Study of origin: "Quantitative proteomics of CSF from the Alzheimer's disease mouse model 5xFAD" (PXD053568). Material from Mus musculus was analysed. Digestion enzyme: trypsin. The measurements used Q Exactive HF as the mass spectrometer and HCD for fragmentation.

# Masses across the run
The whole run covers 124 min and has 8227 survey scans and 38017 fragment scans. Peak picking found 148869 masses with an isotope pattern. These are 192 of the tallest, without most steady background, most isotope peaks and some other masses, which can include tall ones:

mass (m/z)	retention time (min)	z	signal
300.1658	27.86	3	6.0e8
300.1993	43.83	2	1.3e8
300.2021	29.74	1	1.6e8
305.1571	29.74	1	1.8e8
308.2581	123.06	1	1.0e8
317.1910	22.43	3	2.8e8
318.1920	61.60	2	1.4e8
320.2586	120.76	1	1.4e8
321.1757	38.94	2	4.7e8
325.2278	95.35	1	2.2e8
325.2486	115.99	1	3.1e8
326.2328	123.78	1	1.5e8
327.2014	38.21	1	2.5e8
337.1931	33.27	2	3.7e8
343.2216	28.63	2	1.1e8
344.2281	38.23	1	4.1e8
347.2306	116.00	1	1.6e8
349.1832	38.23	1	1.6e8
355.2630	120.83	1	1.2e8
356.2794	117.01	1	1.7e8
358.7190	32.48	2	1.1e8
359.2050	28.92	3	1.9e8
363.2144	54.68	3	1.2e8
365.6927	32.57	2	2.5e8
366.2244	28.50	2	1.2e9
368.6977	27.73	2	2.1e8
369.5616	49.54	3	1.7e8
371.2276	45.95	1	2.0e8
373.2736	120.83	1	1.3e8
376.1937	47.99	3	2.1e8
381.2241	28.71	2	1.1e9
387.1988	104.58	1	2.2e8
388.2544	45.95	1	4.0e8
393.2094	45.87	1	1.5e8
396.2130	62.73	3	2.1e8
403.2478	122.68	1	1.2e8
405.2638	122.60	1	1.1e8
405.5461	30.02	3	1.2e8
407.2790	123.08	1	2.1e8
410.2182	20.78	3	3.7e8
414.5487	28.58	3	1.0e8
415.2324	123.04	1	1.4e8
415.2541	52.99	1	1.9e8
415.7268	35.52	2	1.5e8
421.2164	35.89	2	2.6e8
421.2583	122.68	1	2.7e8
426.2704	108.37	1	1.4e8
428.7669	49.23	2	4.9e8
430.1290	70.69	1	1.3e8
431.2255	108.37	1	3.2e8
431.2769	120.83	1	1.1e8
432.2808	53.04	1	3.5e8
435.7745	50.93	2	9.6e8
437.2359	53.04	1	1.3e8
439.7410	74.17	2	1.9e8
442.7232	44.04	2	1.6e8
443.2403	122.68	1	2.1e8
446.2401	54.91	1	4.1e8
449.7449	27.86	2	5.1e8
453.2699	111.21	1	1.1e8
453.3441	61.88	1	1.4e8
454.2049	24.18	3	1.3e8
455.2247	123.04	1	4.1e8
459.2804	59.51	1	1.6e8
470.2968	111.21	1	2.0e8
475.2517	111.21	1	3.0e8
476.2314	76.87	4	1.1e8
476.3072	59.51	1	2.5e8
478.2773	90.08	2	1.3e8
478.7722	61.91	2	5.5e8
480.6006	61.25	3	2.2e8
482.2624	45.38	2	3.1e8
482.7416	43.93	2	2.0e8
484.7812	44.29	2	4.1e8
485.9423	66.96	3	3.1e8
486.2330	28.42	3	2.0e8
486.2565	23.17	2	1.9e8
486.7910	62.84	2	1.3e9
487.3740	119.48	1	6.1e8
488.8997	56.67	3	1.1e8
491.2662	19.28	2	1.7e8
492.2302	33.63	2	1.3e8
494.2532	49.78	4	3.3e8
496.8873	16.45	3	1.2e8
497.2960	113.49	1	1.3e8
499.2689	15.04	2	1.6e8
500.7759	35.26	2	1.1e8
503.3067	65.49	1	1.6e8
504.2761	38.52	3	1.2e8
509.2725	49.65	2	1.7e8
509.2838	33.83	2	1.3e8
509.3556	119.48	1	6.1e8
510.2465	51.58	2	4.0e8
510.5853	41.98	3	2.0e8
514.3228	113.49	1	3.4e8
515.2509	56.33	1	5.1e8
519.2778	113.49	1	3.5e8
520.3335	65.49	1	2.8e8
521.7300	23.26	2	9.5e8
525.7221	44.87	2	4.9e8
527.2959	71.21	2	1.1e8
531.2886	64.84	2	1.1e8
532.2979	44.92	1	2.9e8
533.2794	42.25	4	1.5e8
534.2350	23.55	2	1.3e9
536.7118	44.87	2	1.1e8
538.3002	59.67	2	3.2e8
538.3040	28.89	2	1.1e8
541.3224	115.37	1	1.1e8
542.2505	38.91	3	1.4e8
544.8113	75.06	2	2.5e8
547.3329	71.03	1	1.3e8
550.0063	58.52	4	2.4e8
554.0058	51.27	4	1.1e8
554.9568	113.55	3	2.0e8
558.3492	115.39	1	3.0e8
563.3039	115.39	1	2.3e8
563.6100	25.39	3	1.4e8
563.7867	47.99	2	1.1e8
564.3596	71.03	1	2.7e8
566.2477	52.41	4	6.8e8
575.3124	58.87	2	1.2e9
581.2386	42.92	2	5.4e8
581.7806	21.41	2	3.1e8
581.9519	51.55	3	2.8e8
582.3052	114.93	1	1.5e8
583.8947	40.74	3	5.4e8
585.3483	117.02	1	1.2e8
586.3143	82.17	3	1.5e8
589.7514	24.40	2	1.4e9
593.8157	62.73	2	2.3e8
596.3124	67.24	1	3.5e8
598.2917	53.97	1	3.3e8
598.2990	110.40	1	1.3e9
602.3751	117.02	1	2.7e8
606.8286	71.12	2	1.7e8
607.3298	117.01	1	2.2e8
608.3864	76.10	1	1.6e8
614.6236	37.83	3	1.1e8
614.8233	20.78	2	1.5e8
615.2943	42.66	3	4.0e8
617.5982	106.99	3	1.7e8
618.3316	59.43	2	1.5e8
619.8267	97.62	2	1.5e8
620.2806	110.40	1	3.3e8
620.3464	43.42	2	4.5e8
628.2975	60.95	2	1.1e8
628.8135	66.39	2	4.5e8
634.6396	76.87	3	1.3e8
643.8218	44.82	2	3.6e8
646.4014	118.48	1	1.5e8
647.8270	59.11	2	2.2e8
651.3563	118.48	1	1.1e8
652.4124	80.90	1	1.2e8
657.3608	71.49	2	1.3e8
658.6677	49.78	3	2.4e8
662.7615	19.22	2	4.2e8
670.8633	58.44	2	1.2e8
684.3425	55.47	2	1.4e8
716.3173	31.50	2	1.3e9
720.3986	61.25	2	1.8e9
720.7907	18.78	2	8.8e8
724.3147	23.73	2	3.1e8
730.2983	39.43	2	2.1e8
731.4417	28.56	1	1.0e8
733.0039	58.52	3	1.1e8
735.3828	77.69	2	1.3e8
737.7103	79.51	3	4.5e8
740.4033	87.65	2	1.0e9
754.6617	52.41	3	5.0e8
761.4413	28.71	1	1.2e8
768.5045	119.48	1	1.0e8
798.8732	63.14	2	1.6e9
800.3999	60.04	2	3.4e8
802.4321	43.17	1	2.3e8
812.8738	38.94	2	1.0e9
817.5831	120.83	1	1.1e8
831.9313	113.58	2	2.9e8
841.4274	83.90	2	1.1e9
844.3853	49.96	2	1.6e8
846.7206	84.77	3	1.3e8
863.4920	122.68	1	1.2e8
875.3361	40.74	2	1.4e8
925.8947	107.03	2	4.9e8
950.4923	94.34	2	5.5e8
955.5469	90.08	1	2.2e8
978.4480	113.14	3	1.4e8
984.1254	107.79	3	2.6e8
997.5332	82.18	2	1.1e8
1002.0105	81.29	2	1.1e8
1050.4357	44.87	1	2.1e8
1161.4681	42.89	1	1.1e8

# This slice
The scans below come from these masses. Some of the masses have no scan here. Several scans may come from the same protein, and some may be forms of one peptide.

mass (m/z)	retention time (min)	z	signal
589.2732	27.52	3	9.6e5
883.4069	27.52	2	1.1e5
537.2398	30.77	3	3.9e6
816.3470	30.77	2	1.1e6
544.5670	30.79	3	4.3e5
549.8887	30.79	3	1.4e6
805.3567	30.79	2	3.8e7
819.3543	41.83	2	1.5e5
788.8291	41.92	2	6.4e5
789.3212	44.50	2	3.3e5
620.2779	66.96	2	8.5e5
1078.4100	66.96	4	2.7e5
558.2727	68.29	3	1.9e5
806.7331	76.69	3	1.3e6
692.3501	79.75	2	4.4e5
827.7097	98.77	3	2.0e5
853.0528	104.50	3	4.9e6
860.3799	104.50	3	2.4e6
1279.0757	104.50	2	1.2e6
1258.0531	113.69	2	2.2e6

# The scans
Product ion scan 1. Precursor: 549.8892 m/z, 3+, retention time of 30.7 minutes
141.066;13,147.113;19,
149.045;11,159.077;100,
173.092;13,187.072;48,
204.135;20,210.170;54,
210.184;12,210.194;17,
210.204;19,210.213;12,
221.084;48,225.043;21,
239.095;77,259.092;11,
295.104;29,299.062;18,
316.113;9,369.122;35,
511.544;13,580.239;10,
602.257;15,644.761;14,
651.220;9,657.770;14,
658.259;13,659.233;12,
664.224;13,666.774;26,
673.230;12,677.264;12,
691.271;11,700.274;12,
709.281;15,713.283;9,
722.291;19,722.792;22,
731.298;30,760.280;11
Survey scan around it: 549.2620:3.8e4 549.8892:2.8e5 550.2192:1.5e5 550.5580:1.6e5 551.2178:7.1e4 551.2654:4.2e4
Labelled peaks:
159.08 → a2
187.07 → b2
731.30 → y14 2+
666.77 → y13 2+
722.79 → y14-H2O 2+ 13C
204.14 → y2
147.11 → y1
722.29 → y14-H2O 2+
602.26 → y12 2+
657.77 → y13-H2O 2+
658.26 → y13-NH3 2+
511.54 → y15 3+
316.11 → b3
Top hit: DAEEAATGEC(+57.02)TATVGK + a calcium ion in place of two protons (+37.947 Da) (site open) - 35%
Source protein: Kininogen-1 (Kng1, O08677), if the peptide is right

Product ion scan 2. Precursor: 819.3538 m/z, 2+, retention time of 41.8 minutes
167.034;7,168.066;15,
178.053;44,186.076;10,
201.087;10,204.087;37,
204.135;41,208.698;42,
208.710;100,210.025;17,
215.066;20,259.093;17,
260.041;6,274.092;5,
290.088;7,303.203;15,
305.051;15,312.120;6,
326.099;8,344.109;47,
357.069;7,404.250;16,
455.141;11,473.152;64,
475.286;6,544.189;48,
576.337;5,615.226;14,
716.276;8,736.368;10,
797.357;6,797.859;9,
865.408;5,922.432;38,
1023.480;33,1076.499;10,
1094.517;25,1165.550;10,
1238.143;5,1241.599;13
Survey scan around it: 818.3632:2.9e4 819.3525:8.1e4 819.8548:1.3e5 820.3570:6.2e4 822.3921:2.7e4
Labelled peaks:
473.15 → b4
544.19 → b5
344.11 → b3
204.14 → y2
922.43 → y9
1023.48 → y10
1094.52 → y11
215.07 → b2
259.09 → internal EE
404.25 → y4
303.20 → y3
615.23 → b6
455.14 → b4-H2O
1165.55 → y12
201.09 → internal AE
736.37 → y7
1076.50 → y11-H2O
326.10 → b3-H2O
716.28 → b7
475.29 → y5
865.41 → y8
576.34 → y6
Top hit: (+27.99)-DAEEAATGEC(+57.02)TATVGK - 90%
Source protein: Kininogen-1 (Kng1, O08677)

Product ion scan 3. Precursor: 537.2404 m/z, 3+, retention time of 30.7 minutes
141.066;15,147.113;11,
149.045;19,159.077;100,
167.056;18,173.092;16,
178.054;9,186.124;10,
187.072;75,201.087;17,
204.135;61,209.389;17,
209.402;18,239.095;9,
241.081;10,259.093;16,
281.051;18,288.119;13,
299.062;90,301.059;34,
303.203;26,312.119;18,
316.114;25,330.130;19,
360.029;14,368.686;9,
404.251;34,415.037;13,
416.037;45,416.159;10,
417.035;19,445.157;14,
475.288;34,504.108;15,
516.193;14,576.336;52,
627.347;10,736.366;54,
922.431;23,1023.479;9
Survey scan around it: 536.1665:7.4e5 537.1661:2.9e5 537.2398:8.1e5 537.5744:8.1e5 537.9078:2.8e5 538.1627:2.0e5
Compared with scan 2, this peptide measures about 27.99 Da lighter. The peaks in common include that scan's y2, y3, y4, y5, y6, y7, y9 and y10. Shifted by that mass: scan 2's b2 to 187.07, b3 to 316.11, b4 to 445.16, b5 to 516.19.
Labelled peaks:
159.08 → a2
187.07 → b2
204.14 → y2
736.37 → y7
576.34 → y6
475.29 → y5
404.25 → y4
303.20 → y3
316.11 → b3
922.43 → y9
330.13 → internal AEE
312.12 → internal AEE-H2O
201.09 → internal AE
259.09 → internal EE
173.09 → internal AT
445.16 → b4
516.19 → b5
288.12 → a3
147.11 → y1
186.12 → y2-H2O
241.08 → internal EE-H2O
368.69 → y7 2+
1023.48 → y10
Top hit: DAEEAATGEC(+57.02)TATVGK - 99%
Source protein: Kininogen-1 (Kng1, O08677)

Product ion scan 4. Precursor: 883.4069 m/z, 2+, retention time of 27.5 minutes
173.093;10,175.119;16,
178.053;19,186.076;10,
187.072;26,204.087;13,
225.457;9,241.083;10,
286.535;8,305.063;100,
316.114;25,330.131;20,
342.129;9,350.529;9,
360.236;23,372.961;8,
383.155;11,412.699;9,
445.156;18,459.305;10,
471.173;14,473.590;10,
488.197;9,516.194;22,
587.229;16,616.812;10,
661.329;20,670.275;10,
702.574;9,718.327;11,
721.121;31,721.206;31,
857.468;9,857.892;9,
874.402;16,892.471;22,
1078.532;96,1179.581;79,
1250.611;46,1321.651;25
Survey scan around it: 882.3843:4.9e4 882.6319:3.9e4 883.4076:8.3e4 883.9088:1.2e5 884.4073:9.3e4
Against scan 3, this peptide measures about 156.10 Da heavier. Recurring here: that scan's b2, b3, b4 and b5. Moved by the same mass: that scan's y2 to 360.24 (y3 here), y3 to 459.31 (y4 here), y7 to 892.47 (y8 here), y9 to 1078.53 (y10 here), y10 to 1179.58 (y11 here).
Labelled peaks:
1078.53 → y10
1179.58 → y11
1250.61 → y12
187.07 → b2
1321.65 → y13
316.11 → b3
360.24 → y3
516.19 → b5
892.47 → y8
330.13 → internal AEE
661.33 → y13 2+
445.16 → b4
874.40 → parent-H2O 2+
175.12 → y1
587.23 → b6
670.28 → b7-H2O
173.09 → internal AT
616.81 → y12-H2O 2+
459.31 → y4
488.20 → a5
Top hit: DAEEAATGEC(+57.02)TATVGKR - 99%
Source protein: Kininogen-1 (Kng1, O08677)

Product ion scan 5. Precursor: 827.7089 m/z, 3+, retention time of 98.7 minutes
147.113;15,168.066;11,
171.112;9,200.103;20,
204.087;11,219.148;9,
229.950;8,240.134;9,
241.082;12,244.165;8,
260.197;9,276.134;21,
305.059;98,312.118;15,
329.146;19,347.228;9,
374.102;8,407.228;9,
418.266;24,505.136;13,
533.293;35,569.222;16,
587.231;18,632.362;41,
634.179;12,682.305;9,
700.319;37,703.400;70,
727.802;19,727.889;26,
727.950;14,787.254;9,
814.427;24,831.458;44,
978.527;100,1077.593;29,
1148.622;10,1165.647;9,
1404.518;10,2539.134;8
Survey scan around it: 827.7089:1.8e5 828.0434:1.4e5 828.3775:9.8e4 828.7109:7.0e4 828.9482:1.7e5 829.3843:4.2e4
Labelled peaks:
978.53 → y9
703.40 → y7
831.46 → y8
632.36 → y6
700.32 → b6
533.29 → y5
1077.59 → y10
418.27 → y4
814.43 → y8-NH3
276.13 → internal FQ
200.10 → internal AQ
329.15 → internal EAQ
587.23 → b5
569.22 → b5-H2O
147.11 → y1
312.12 → b3-H2O
505.14 → internal DC(+57.02)ND
241.08 → b2-H2O
1404.52 → b12
1148.62 → y11
407.23 → y8-H2O 2+
171.11 → internal AV
682.31 → b6-H2O
260.20 → y2
347.23 → y3
Top hit: EEAQEIDC(+57.02)NDEAVFQAVDASLK - 99%
Source protein: a variant or close relative of Kininogen-1 (Kng1, O08677)

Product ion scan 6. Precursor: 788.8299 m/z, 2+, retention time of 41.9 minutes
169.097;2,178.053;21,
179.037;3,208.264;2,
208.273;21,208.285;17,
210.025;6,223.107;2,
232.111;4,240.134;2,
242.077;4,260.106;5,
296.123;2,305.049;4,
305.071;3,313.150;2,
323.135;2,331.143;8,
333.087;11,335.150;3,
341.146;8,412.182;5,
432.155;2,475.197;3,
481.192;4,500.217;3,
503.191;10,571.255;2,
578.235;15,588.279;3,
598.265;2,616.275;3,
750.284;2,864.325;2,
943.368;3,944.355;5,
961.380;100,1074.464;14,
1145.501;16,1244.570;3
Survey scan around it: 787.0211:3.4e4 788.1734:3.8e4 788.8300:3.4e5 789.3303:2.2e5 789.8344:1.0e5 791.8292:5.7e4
Labelled peaks:
961.38 → y9
1145.50 → y11
578.24 → y5
1074.46 → y10
333.09 → b3
503.19 → b5
331.14 → internal C(+57.02)VA
944.36 → y9-NH3
260.11 → internal C(+57.02)V
232.11 → internal C(+57.02)V-CO
481.19 → y9 2+
616.28 → b6
335.15 → y2
475.20 → a5
1244.57 → y12
588.28 → a6
943.37 → y9-H2O
432.16 → b4
864.33 → y8
598.27 → b6-H2O
750.28 → y7
Top hit: GDC(+57.02)VALPNGDGGEC(+57.02)R - 99%
Source protein: a variant or close relative of Kininogen-1 (Kng1, O08677)

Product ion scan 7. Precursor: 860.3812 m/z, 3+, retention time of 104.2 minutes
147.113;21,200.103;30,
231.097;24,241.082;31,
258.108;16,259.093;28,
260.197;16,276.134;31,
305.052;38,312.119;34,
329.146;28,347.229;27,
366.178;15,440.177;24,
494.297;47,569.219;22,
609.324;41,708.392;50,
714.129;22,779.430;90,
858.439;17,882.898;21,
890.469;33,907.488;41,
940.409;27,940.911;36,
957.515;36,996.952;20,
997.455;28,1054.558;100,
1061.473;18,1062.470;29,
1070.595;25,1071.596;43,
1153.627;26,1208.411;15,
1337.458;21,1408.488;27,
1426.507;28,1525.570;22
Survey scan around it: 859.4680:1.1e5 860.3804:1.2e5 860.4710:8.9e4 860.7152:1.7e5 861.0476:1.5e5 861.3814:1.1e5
Labelled peaks:
1054.56 → y9
779.43 → y7
708.39 → y6
494.30 → y4
609.32 → y5
907.49 → y8
940.91 → y16 2+ 13C
312.12 → b3-H2O
890.47 → y8-NH3
241.08 → b2-H2O
276.13 → internal FQ
200.10 → internal AQ
1426.51 → b12
329.15 → internal EAQ
997.46 → y17 2+ 13C
259.09 → b2
940.41 → y16 2+
347.23 → y3
1408.49 → b12-H2O
1153.63 → y10
231.10 → a2
440.18 → b4-H2O
569.22 → b5-H2O
1525.57 → b13
147.11 → y1
882.90 → y15 2+
1337.46 → b11-H2O
996.95 → y17 2+
1061.47 → y18 2+
258.11 → internal QE
260.20 → y2
1208.41 → b10-H2O
Top hit: EEAQEIDC(+57.02)NDEAVFQAVDFSLK with a sodium ion in place of a proton (+21.982 Da) (unlocalised) - 90%
Source protein: Kininogen-1 (Kng1, O08677)

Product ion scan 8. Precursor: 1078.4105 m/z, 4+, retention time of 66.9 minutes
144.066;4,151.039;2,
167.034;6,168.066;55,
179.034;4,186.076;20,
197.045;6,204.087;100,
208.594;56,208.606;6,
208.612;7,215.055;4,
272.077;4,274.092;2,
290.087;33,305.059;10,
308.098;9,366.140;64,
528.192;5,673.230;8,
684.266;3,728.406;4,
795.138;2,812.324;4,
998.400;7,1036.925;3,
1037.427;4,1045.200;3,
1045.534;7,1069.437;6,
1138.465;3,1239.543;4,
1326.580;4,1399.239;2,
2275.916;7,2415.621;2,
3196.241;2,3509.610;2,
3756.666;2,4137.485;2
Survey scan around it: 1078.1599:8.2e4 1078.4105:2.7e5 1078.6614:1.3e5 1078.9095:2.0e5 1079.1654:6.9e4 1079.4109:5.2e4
Labelled peaks:
204.09 → ox HexNAc
366.14 → ox HexHexNAc
168.07 → ox HexNAc-2H2O
290.09 → ox NeuGc-H2O
186.08 → ox HexNAc-H2O
308.10 → ox NeuGc
2275.92 → Y1
998.40 → y7
1069.44 → y8
528.19 → ox Hex2HexNAc
812.32 → y6
1037.43 → Y0 2+ 13C
1326.58 → y11
1239.54 → y10
144.07 → ox HexNAc fragment
1138.47 → Y1 2+
684.27 → y5
1036.93 → Y0 2+
Top hit: EGN(+2236.76)C(+57.02)SAQSGLAWQDC(+57.02)DFK isolated at M+1 - 90%
Source protein: Kininogen-1 (Kng1, O08677)

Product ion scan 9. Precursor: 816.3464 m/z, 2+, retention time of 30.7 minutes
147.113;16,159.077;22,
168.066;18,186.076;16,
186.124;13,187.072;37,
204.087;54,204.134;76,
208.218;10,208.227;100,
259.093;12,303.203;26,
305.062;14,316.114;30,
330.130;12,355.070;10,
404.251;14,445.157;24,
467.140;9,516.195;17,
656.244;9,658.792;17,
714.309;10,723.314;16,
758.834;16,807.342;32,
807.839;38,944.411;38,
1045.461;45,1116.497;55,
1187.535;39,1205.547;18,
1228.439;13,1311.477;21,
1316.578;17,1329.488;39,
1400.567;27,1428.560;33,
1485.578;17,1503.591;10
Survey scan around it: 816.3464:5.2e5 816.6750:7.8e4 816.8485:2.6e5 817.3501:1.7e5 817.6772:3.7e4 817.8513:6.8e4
Relative to scan 3, the neutral mass is about 21.98 Da heavier. Recurring here: scan 3's b2, b3, b4, b5, y1, y2, y3 and y4. Shifted by that mass: that scan's y9 to 944.41, y10 to 1045.46.
Labelled peaks:
204.13 → y2
1116.50 → y11
1045.46 → y10
1187.54 → y12
1329.49 → b13
807.84 → parent-NH3 2+
944.41 → y9
187.07 → b2
1428.56 → b14
807.34 → parent-H2O 2+
316.11 → b3
1400.57 → a14
303.20 → y3
445.16 → b4
159.08 → a2
1311.48 → b13-H2O
658.79 → y13 2+
1316.58 → y13
1485.58 → b15
516.20 → b5
758.83 → y15 2+
723.31 → y14 2+
147.11 → y1
404.25 → y4
1228.44 → b12
186.12 → y2-H2O
259.09 → internal EE
330.13 → internal AEE
714.31 → y14-H2O 2+
Top hit: DAEEAATGEC(+57.02)TATVGK with a sodium ion in place of a proton (+21.982 Da); the site is not settled - 90%
Source protein: Kininogen-1 (Kng1, O08677)

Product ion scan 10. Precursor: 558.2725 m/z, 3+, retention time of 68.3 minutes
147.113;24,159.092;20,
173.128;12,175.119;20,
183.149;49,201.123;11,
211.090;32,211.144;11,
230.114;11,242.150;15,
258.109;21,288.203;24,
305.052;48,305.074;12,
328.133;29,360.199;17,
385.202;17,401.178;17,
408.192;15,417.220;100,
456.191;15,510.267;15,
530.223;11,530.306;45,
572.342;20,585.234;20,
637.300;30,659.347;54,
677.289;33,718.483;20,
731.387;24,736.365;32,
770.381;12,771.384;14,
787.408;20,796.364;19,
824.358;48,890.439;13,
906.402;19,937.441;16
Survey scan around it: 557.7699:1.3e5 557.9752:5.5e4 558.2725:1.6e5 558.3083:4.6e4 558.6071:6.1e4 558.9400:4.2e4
Labelled peaks:
824.36 → b6
677.29 → b5
736.37 → y6
637.30 → y5
147.11 → y1
796.36 → a6
401.18 → b3
937.44 → b7
408.19 → y3
530.22 → b4
Top hit: REN(+0.98)EFFIVTQTC(+57.02)K - 98%
Source protein: Kininogen-1 (Kng1, O08677)

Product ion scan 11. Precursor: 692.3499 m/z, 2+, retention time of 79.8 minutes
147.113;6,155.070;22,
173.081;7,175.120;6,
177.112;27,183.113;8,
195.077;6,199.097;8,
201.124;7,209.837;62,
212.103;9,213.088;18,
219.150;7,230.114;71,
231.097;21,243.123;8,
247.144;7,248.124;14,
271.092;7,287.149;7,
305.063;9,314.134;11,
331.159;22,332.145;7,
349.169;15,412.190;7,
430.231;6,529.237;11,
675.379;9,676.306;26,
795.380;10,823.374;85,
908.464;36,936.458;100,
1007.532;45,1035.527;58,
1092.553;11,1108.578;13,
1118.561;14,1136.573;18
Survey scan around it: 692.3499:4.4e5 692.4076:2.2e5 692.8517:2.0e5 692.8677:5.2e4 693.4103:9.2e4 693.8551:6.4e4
Labelled peaks:
936.46 → b7
823.37 → b6
230.11 → y2-H2O
1035.53 → b8
1007.53 → a8
908.46 → a7
676.31 → b5
331.16 → y3-H2O
231.10 → y2-NH3
1136.57 → b9
349.17 → y3
1118.56 → b9-H2O
248.12 → y2
1108.58 → a9
529.24 → b4
795.38 → a6
183.11 → internal VT-H2O
332.15 → y3-NH3
201.12 → internal VT
412.19 → b6 2+
430.23 → y4-H2O
Top hit: RENEFFIVTQT - 99%
Source protein: Kininogen-1 (Kng1, O08677)

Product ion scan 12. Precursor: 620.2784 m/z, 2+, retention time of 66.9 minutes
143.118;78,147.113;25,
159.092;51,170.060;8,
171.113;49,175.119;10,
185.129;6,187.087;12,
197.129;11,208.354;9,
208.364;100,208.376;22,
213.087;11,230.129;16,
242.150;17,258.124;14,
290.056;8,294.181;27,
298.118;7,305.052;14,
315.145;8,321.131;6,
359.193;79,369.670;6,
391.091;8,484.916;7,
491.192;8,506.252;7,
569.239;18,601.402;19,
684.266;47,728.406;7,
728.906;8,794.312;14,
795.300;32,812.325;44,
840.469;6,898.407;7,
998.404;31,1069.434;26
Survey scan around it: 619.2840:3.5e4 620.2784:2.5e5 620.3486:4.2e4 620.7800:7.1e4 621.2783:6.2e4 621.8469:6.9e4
Labelled peaks:
143.12 → a2
159.09 → imm W
171.11 → b2
684.27 → y5
812.33 → y6
795.30 → y6-NH3
998.40 → y7
294.18 → y2
1069.43 → y8
147.11 → y1
569.24 → y4
242.15 → b3
230.13 → internal AW-CO
258.12 → internal AW
794.31 → y6-H2O
391.09 → internal DC(+57.02)D
315.15 → internal WQ
491.19 → y7-NH3 2+
185.13 → internal LA
Top hit: GLAWQDC(+57.02)DFK - 99%
Source protein: Kininogen-1 (Kng1, O08677)

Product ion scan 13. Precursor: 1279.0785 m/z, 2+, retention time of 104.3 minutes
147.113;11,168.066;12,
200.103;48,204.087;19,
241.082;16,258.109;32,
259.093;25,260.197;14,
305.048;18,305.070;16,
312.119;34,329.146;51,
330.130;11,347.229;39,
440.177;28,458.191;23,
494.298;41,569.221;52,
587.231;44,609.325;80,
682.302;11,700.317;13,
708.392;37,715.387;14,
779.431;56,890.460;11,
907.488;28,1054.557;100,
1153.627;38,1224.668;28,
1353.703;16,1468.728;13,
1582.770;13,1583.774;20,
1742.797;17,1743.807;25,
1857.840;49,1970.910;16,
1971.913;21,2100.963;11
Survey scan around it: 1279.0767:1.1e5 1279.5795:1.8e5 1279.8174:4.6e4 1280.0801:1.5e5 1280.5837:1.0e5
Compared with scan 7, the neutral mass is about 21.98 Da lighter. Shared peaks include that scan's y3, y4, y5, y6, y7, y8, y9 and y10.
Labelled peaks:
1054.56 → y9
609.33 → y5
779.43 → y7
569.22 → b5-H2O
329.15 → internal EAQ
1857.84 → y16
200.10 → internal AQ
587.23 → b5
494.30 → y4
347.23 → y3
1153.63 → y10
708.39 → y6
312.12 → b3-H2O
258.11 → internal QE
440.18 → b4-H2O
1224.67 → y11
907.49 → y8
259.09 → b2
1743.81 → y15 13C
458.19 → b4
1971.91 → y17 13C
1583.77 → y14 13C
1742.80 → y15
241.08 → b2-H2O
1970.91 → y17
1353.70 → y12
260.20 → y2
1468.73 → y13
1582.77 → y14
700.32 → b6
890.46 → y8-NH3
330.13 → b3
682.30 → b6-H2O
147.11 → y1
Top hit: EEAQEIDC(+57.02)NDEAVFQAVDFSLK - 99%
Source protein: Kininogen-1 (Kng1, O08677)

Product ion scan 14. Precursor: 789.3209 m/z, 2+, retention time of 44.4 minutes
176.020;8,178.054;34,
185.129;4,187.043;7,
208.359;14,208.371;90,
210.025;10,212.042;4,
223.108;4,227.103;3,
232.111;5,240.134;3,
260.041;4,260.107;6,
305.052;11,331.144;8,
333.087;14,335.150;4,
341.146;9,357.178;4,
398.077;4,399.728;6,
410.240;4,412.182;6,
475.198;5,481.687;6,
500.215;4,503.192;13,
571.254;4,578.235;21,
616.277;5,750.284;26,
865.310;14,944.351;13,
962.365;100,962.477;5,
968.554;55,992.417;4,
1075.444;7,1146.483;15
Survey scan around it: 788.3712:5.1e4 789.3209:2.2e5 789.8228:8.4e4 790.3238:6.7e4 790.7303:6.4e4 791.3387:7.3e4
Compared with scan 6, this peptide measures about 0.98 Da heavier. The peaks in common include scan 6's b3, b5, b6, y2, y5 and y7. Shifted by that mass, divided by the ion's charge: scan 6's y8 to 865.31, y9 to 962.37, y9 2+ to 481.69, y10 to 1075.44, y11 to 1146.48.
Labelled peaks:
962.37 → y9
750.28 → y7
578.24 → y5
1146.48 → y11
333.09 → b3
865.31 → y8
503.19 → b5
944.35 → y9-H2O
331.14 → internal C(+57.02)VA
1075.44 → y10
481.69 → y9 2+
260.11 → internal C(+57.02)V
475.20 → a5
616.28 → b6
232.11 → internal C(+57.02)V-CO
335.15 → y2
185.13 → internal AL
Top hit: GDC(+57.02)VALPN(+0.98)GDGGEC(+57.02)R - 99%
Source protein: a variant or close relative of Kininogen-1 (Kng1, O08677)

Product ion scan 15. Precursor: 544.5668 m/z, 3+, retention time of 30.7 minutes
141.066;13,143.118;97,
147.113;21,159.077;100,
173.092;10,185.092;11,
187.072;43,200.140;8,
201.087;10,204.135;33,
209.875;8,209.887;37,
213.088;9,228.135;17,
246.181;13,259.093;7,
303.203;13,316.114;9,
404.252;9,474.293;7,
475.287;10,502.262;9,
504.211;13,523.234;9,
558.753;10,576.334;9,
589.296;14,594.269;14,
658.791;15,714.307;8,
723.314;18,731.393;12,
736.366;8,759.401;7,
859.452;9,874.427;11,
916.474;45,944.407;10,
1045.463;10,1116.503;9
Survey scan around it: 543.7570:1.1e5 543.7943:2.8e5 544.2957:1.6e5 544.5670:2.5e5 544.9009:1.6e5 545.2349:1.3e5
Same neutral mass as scan 9, at another charge and at about the same time. Recurring here: scan 9's y2, y3, y4, y9, y10, y11, y13 2+ and y14 2+.
Labelled peaks:
159.08 → a2
187.07 → b2
204.14 → y2
147.11 → y1
723.31 → y14 2+
658.79 → y13 2+
594.27 → y12 2+
303.20 → y3
201.09 → internal AE
173.09 → internal AT
558.75 → y11 2+
475.29 → y5
1045.46 → y10
944.41 → y9
523.23 → y10 2+
404.25 → y4
576.33 → y6
316.11 → b3
1116.50 → y11
714.31 → y14-H2O 2+
736.37 → y7
259.09 → internal EE
Top hit: DAEEAATGEC(+57.02)TATVGK + a sodium ion in place of a proton (+21.982 Da) (site open) - 90%
Source protein: Kininogen-1 (Kng1, O08677)

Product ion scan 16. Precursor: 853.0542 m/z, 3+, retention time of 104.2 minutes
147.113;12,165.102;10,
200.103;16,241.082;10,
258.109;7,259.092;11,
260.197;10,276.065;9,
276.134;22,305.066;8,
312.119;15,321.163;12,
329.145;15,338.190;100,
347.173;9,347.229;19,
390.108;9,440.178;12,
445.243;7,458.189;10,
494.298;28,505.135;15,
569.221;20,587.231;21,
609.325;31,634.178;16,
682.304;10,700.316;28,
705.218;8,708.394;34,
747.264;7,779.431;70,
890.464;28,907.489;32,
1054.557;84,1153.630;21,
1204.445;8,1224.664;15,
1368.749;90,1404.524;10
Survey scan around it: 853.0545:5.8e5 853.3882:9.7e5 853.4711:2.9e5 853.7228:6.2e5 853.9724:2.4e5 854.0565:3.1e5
The same neutral mass as scan 13, in a different charge state and at about the same time. Recurring here: scan 13's y4, y5, y6, y7, y8, y9, y10 and y11.
Labelled peaks:
1054.56 → y9
779.43 → y7
708.39 → y6
907.49 → y8
609.33 → y5
494.30 → y4
890.46 → y8-NH3
700.32 → b6
276.13 → internal FQ
1153.63 → y10
587.23 → b5
569.22 → b5-H2O
347.23 → y3
200.10 → internal AQ
329.15 → internal EAQ
312.12 → b3-H2O
505.14 → internal DC(+57.02)ND
1224.66 → y11
440.18 → b4-H2O
147.11 → y1
259.09 → b2
260.20 → y2
1404.52 → b12
682.30 → b6-H2O
458.19 → b4
241.08 → b2-H2O
276.07 → internal DC(+57.02)
390.11 → internal DC(+57.02)N
347.17 → internal FQA
1204.45 → b10
258.11 → internal QE
445.24 → y8-H2O 2+
Top hit: EEAQEIDC(+57.02)NDEAVFQAVDFSLK - 99%
Source protein: Kininogen-1 (Kng1, O08677)

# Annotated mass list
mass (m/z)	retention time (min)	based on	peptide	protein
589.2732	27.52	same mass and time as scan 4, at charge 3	DAEEAATGEC(+57.02)TATVGKR	Kng1
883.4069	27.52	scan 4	DAEEAATGEC(+57.02)TATVGKR	Kng1
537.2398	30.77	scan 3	DAEEAATGEC(+57.02)TATVGK	Kng1
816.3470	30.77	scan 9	DAEEAATGEC(+57.02)TATVGK with a sodium ion in place of a proton (+21.982 Da); the site is not settled	Kng1
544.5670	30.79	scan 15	DAEEAATGEC(+57.02)TATVGK and a sodium ion in place of a proton (+21.982 Da), position not fixed by the fragments	Kng1
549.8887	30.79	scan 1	DAEEAATGEC(+57.02)TATVGK, carrying a calcium ion in place of two protons (+37.947 Da) at an undetermined site (only a guess)	Kng1, if the peptide is right
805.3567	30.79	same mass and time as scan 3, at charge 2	DAEEAATGEC(+57.02)TATVGK	Kng1
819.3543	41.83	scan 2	(+27.99)-DAEEAATGEC(+57.02)TATVGK	Kng1
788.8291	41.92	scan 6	GDC(+57.02)VALPNGDGGEC(+57.02)R	a variant or close relative of Kng1
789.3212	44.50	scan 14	GDC(+57.02)VALPN(+0.98)GDGGEC(+57.02)R	a variant or close relative of Kng1
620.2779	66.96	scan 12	GLAWQDC(+57.02)DFK	Kng1
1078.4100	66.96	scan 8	EGN(+2236.76)C(+57.02)SAQSGLAWQDC(+57.02)DFK isolated at M+1	Kng1
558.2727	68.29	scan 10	REN(+0.98)EFFIVTQTC(+57.02)K	Kng1
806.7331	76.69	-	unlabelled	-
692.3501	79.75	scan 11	RENEFFIVTQT	Kng1
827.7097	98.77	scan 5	EEAQEIDC(+57.02)NDEAVFQAVDASLK	a variant or close relative of Kng1
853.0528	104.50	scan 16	EEAQEIDC(+57.02)NDEAVFQAVDFSLK	Kng1
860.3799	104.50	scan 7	EEAQEIDC(+57.02)NDEAVFQAVDFSLK + a sodium ion in place of a proton (+21.982 Da) (site open)	Kng1
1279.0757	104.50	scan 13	EEAQEIDC(+57.02)NDEAVFQAVDFSLK	Kng1
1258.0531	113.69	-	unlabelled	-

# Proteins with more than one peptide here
- Scans 2, 3, 4, 5, 6, 7, 8, 9, 10, 11, 12, 13, 14, 15 and 16: 9 peptides of Kininogen-1 (Kng1, O08677) or of its close relatives. Scan 1 may belong here too.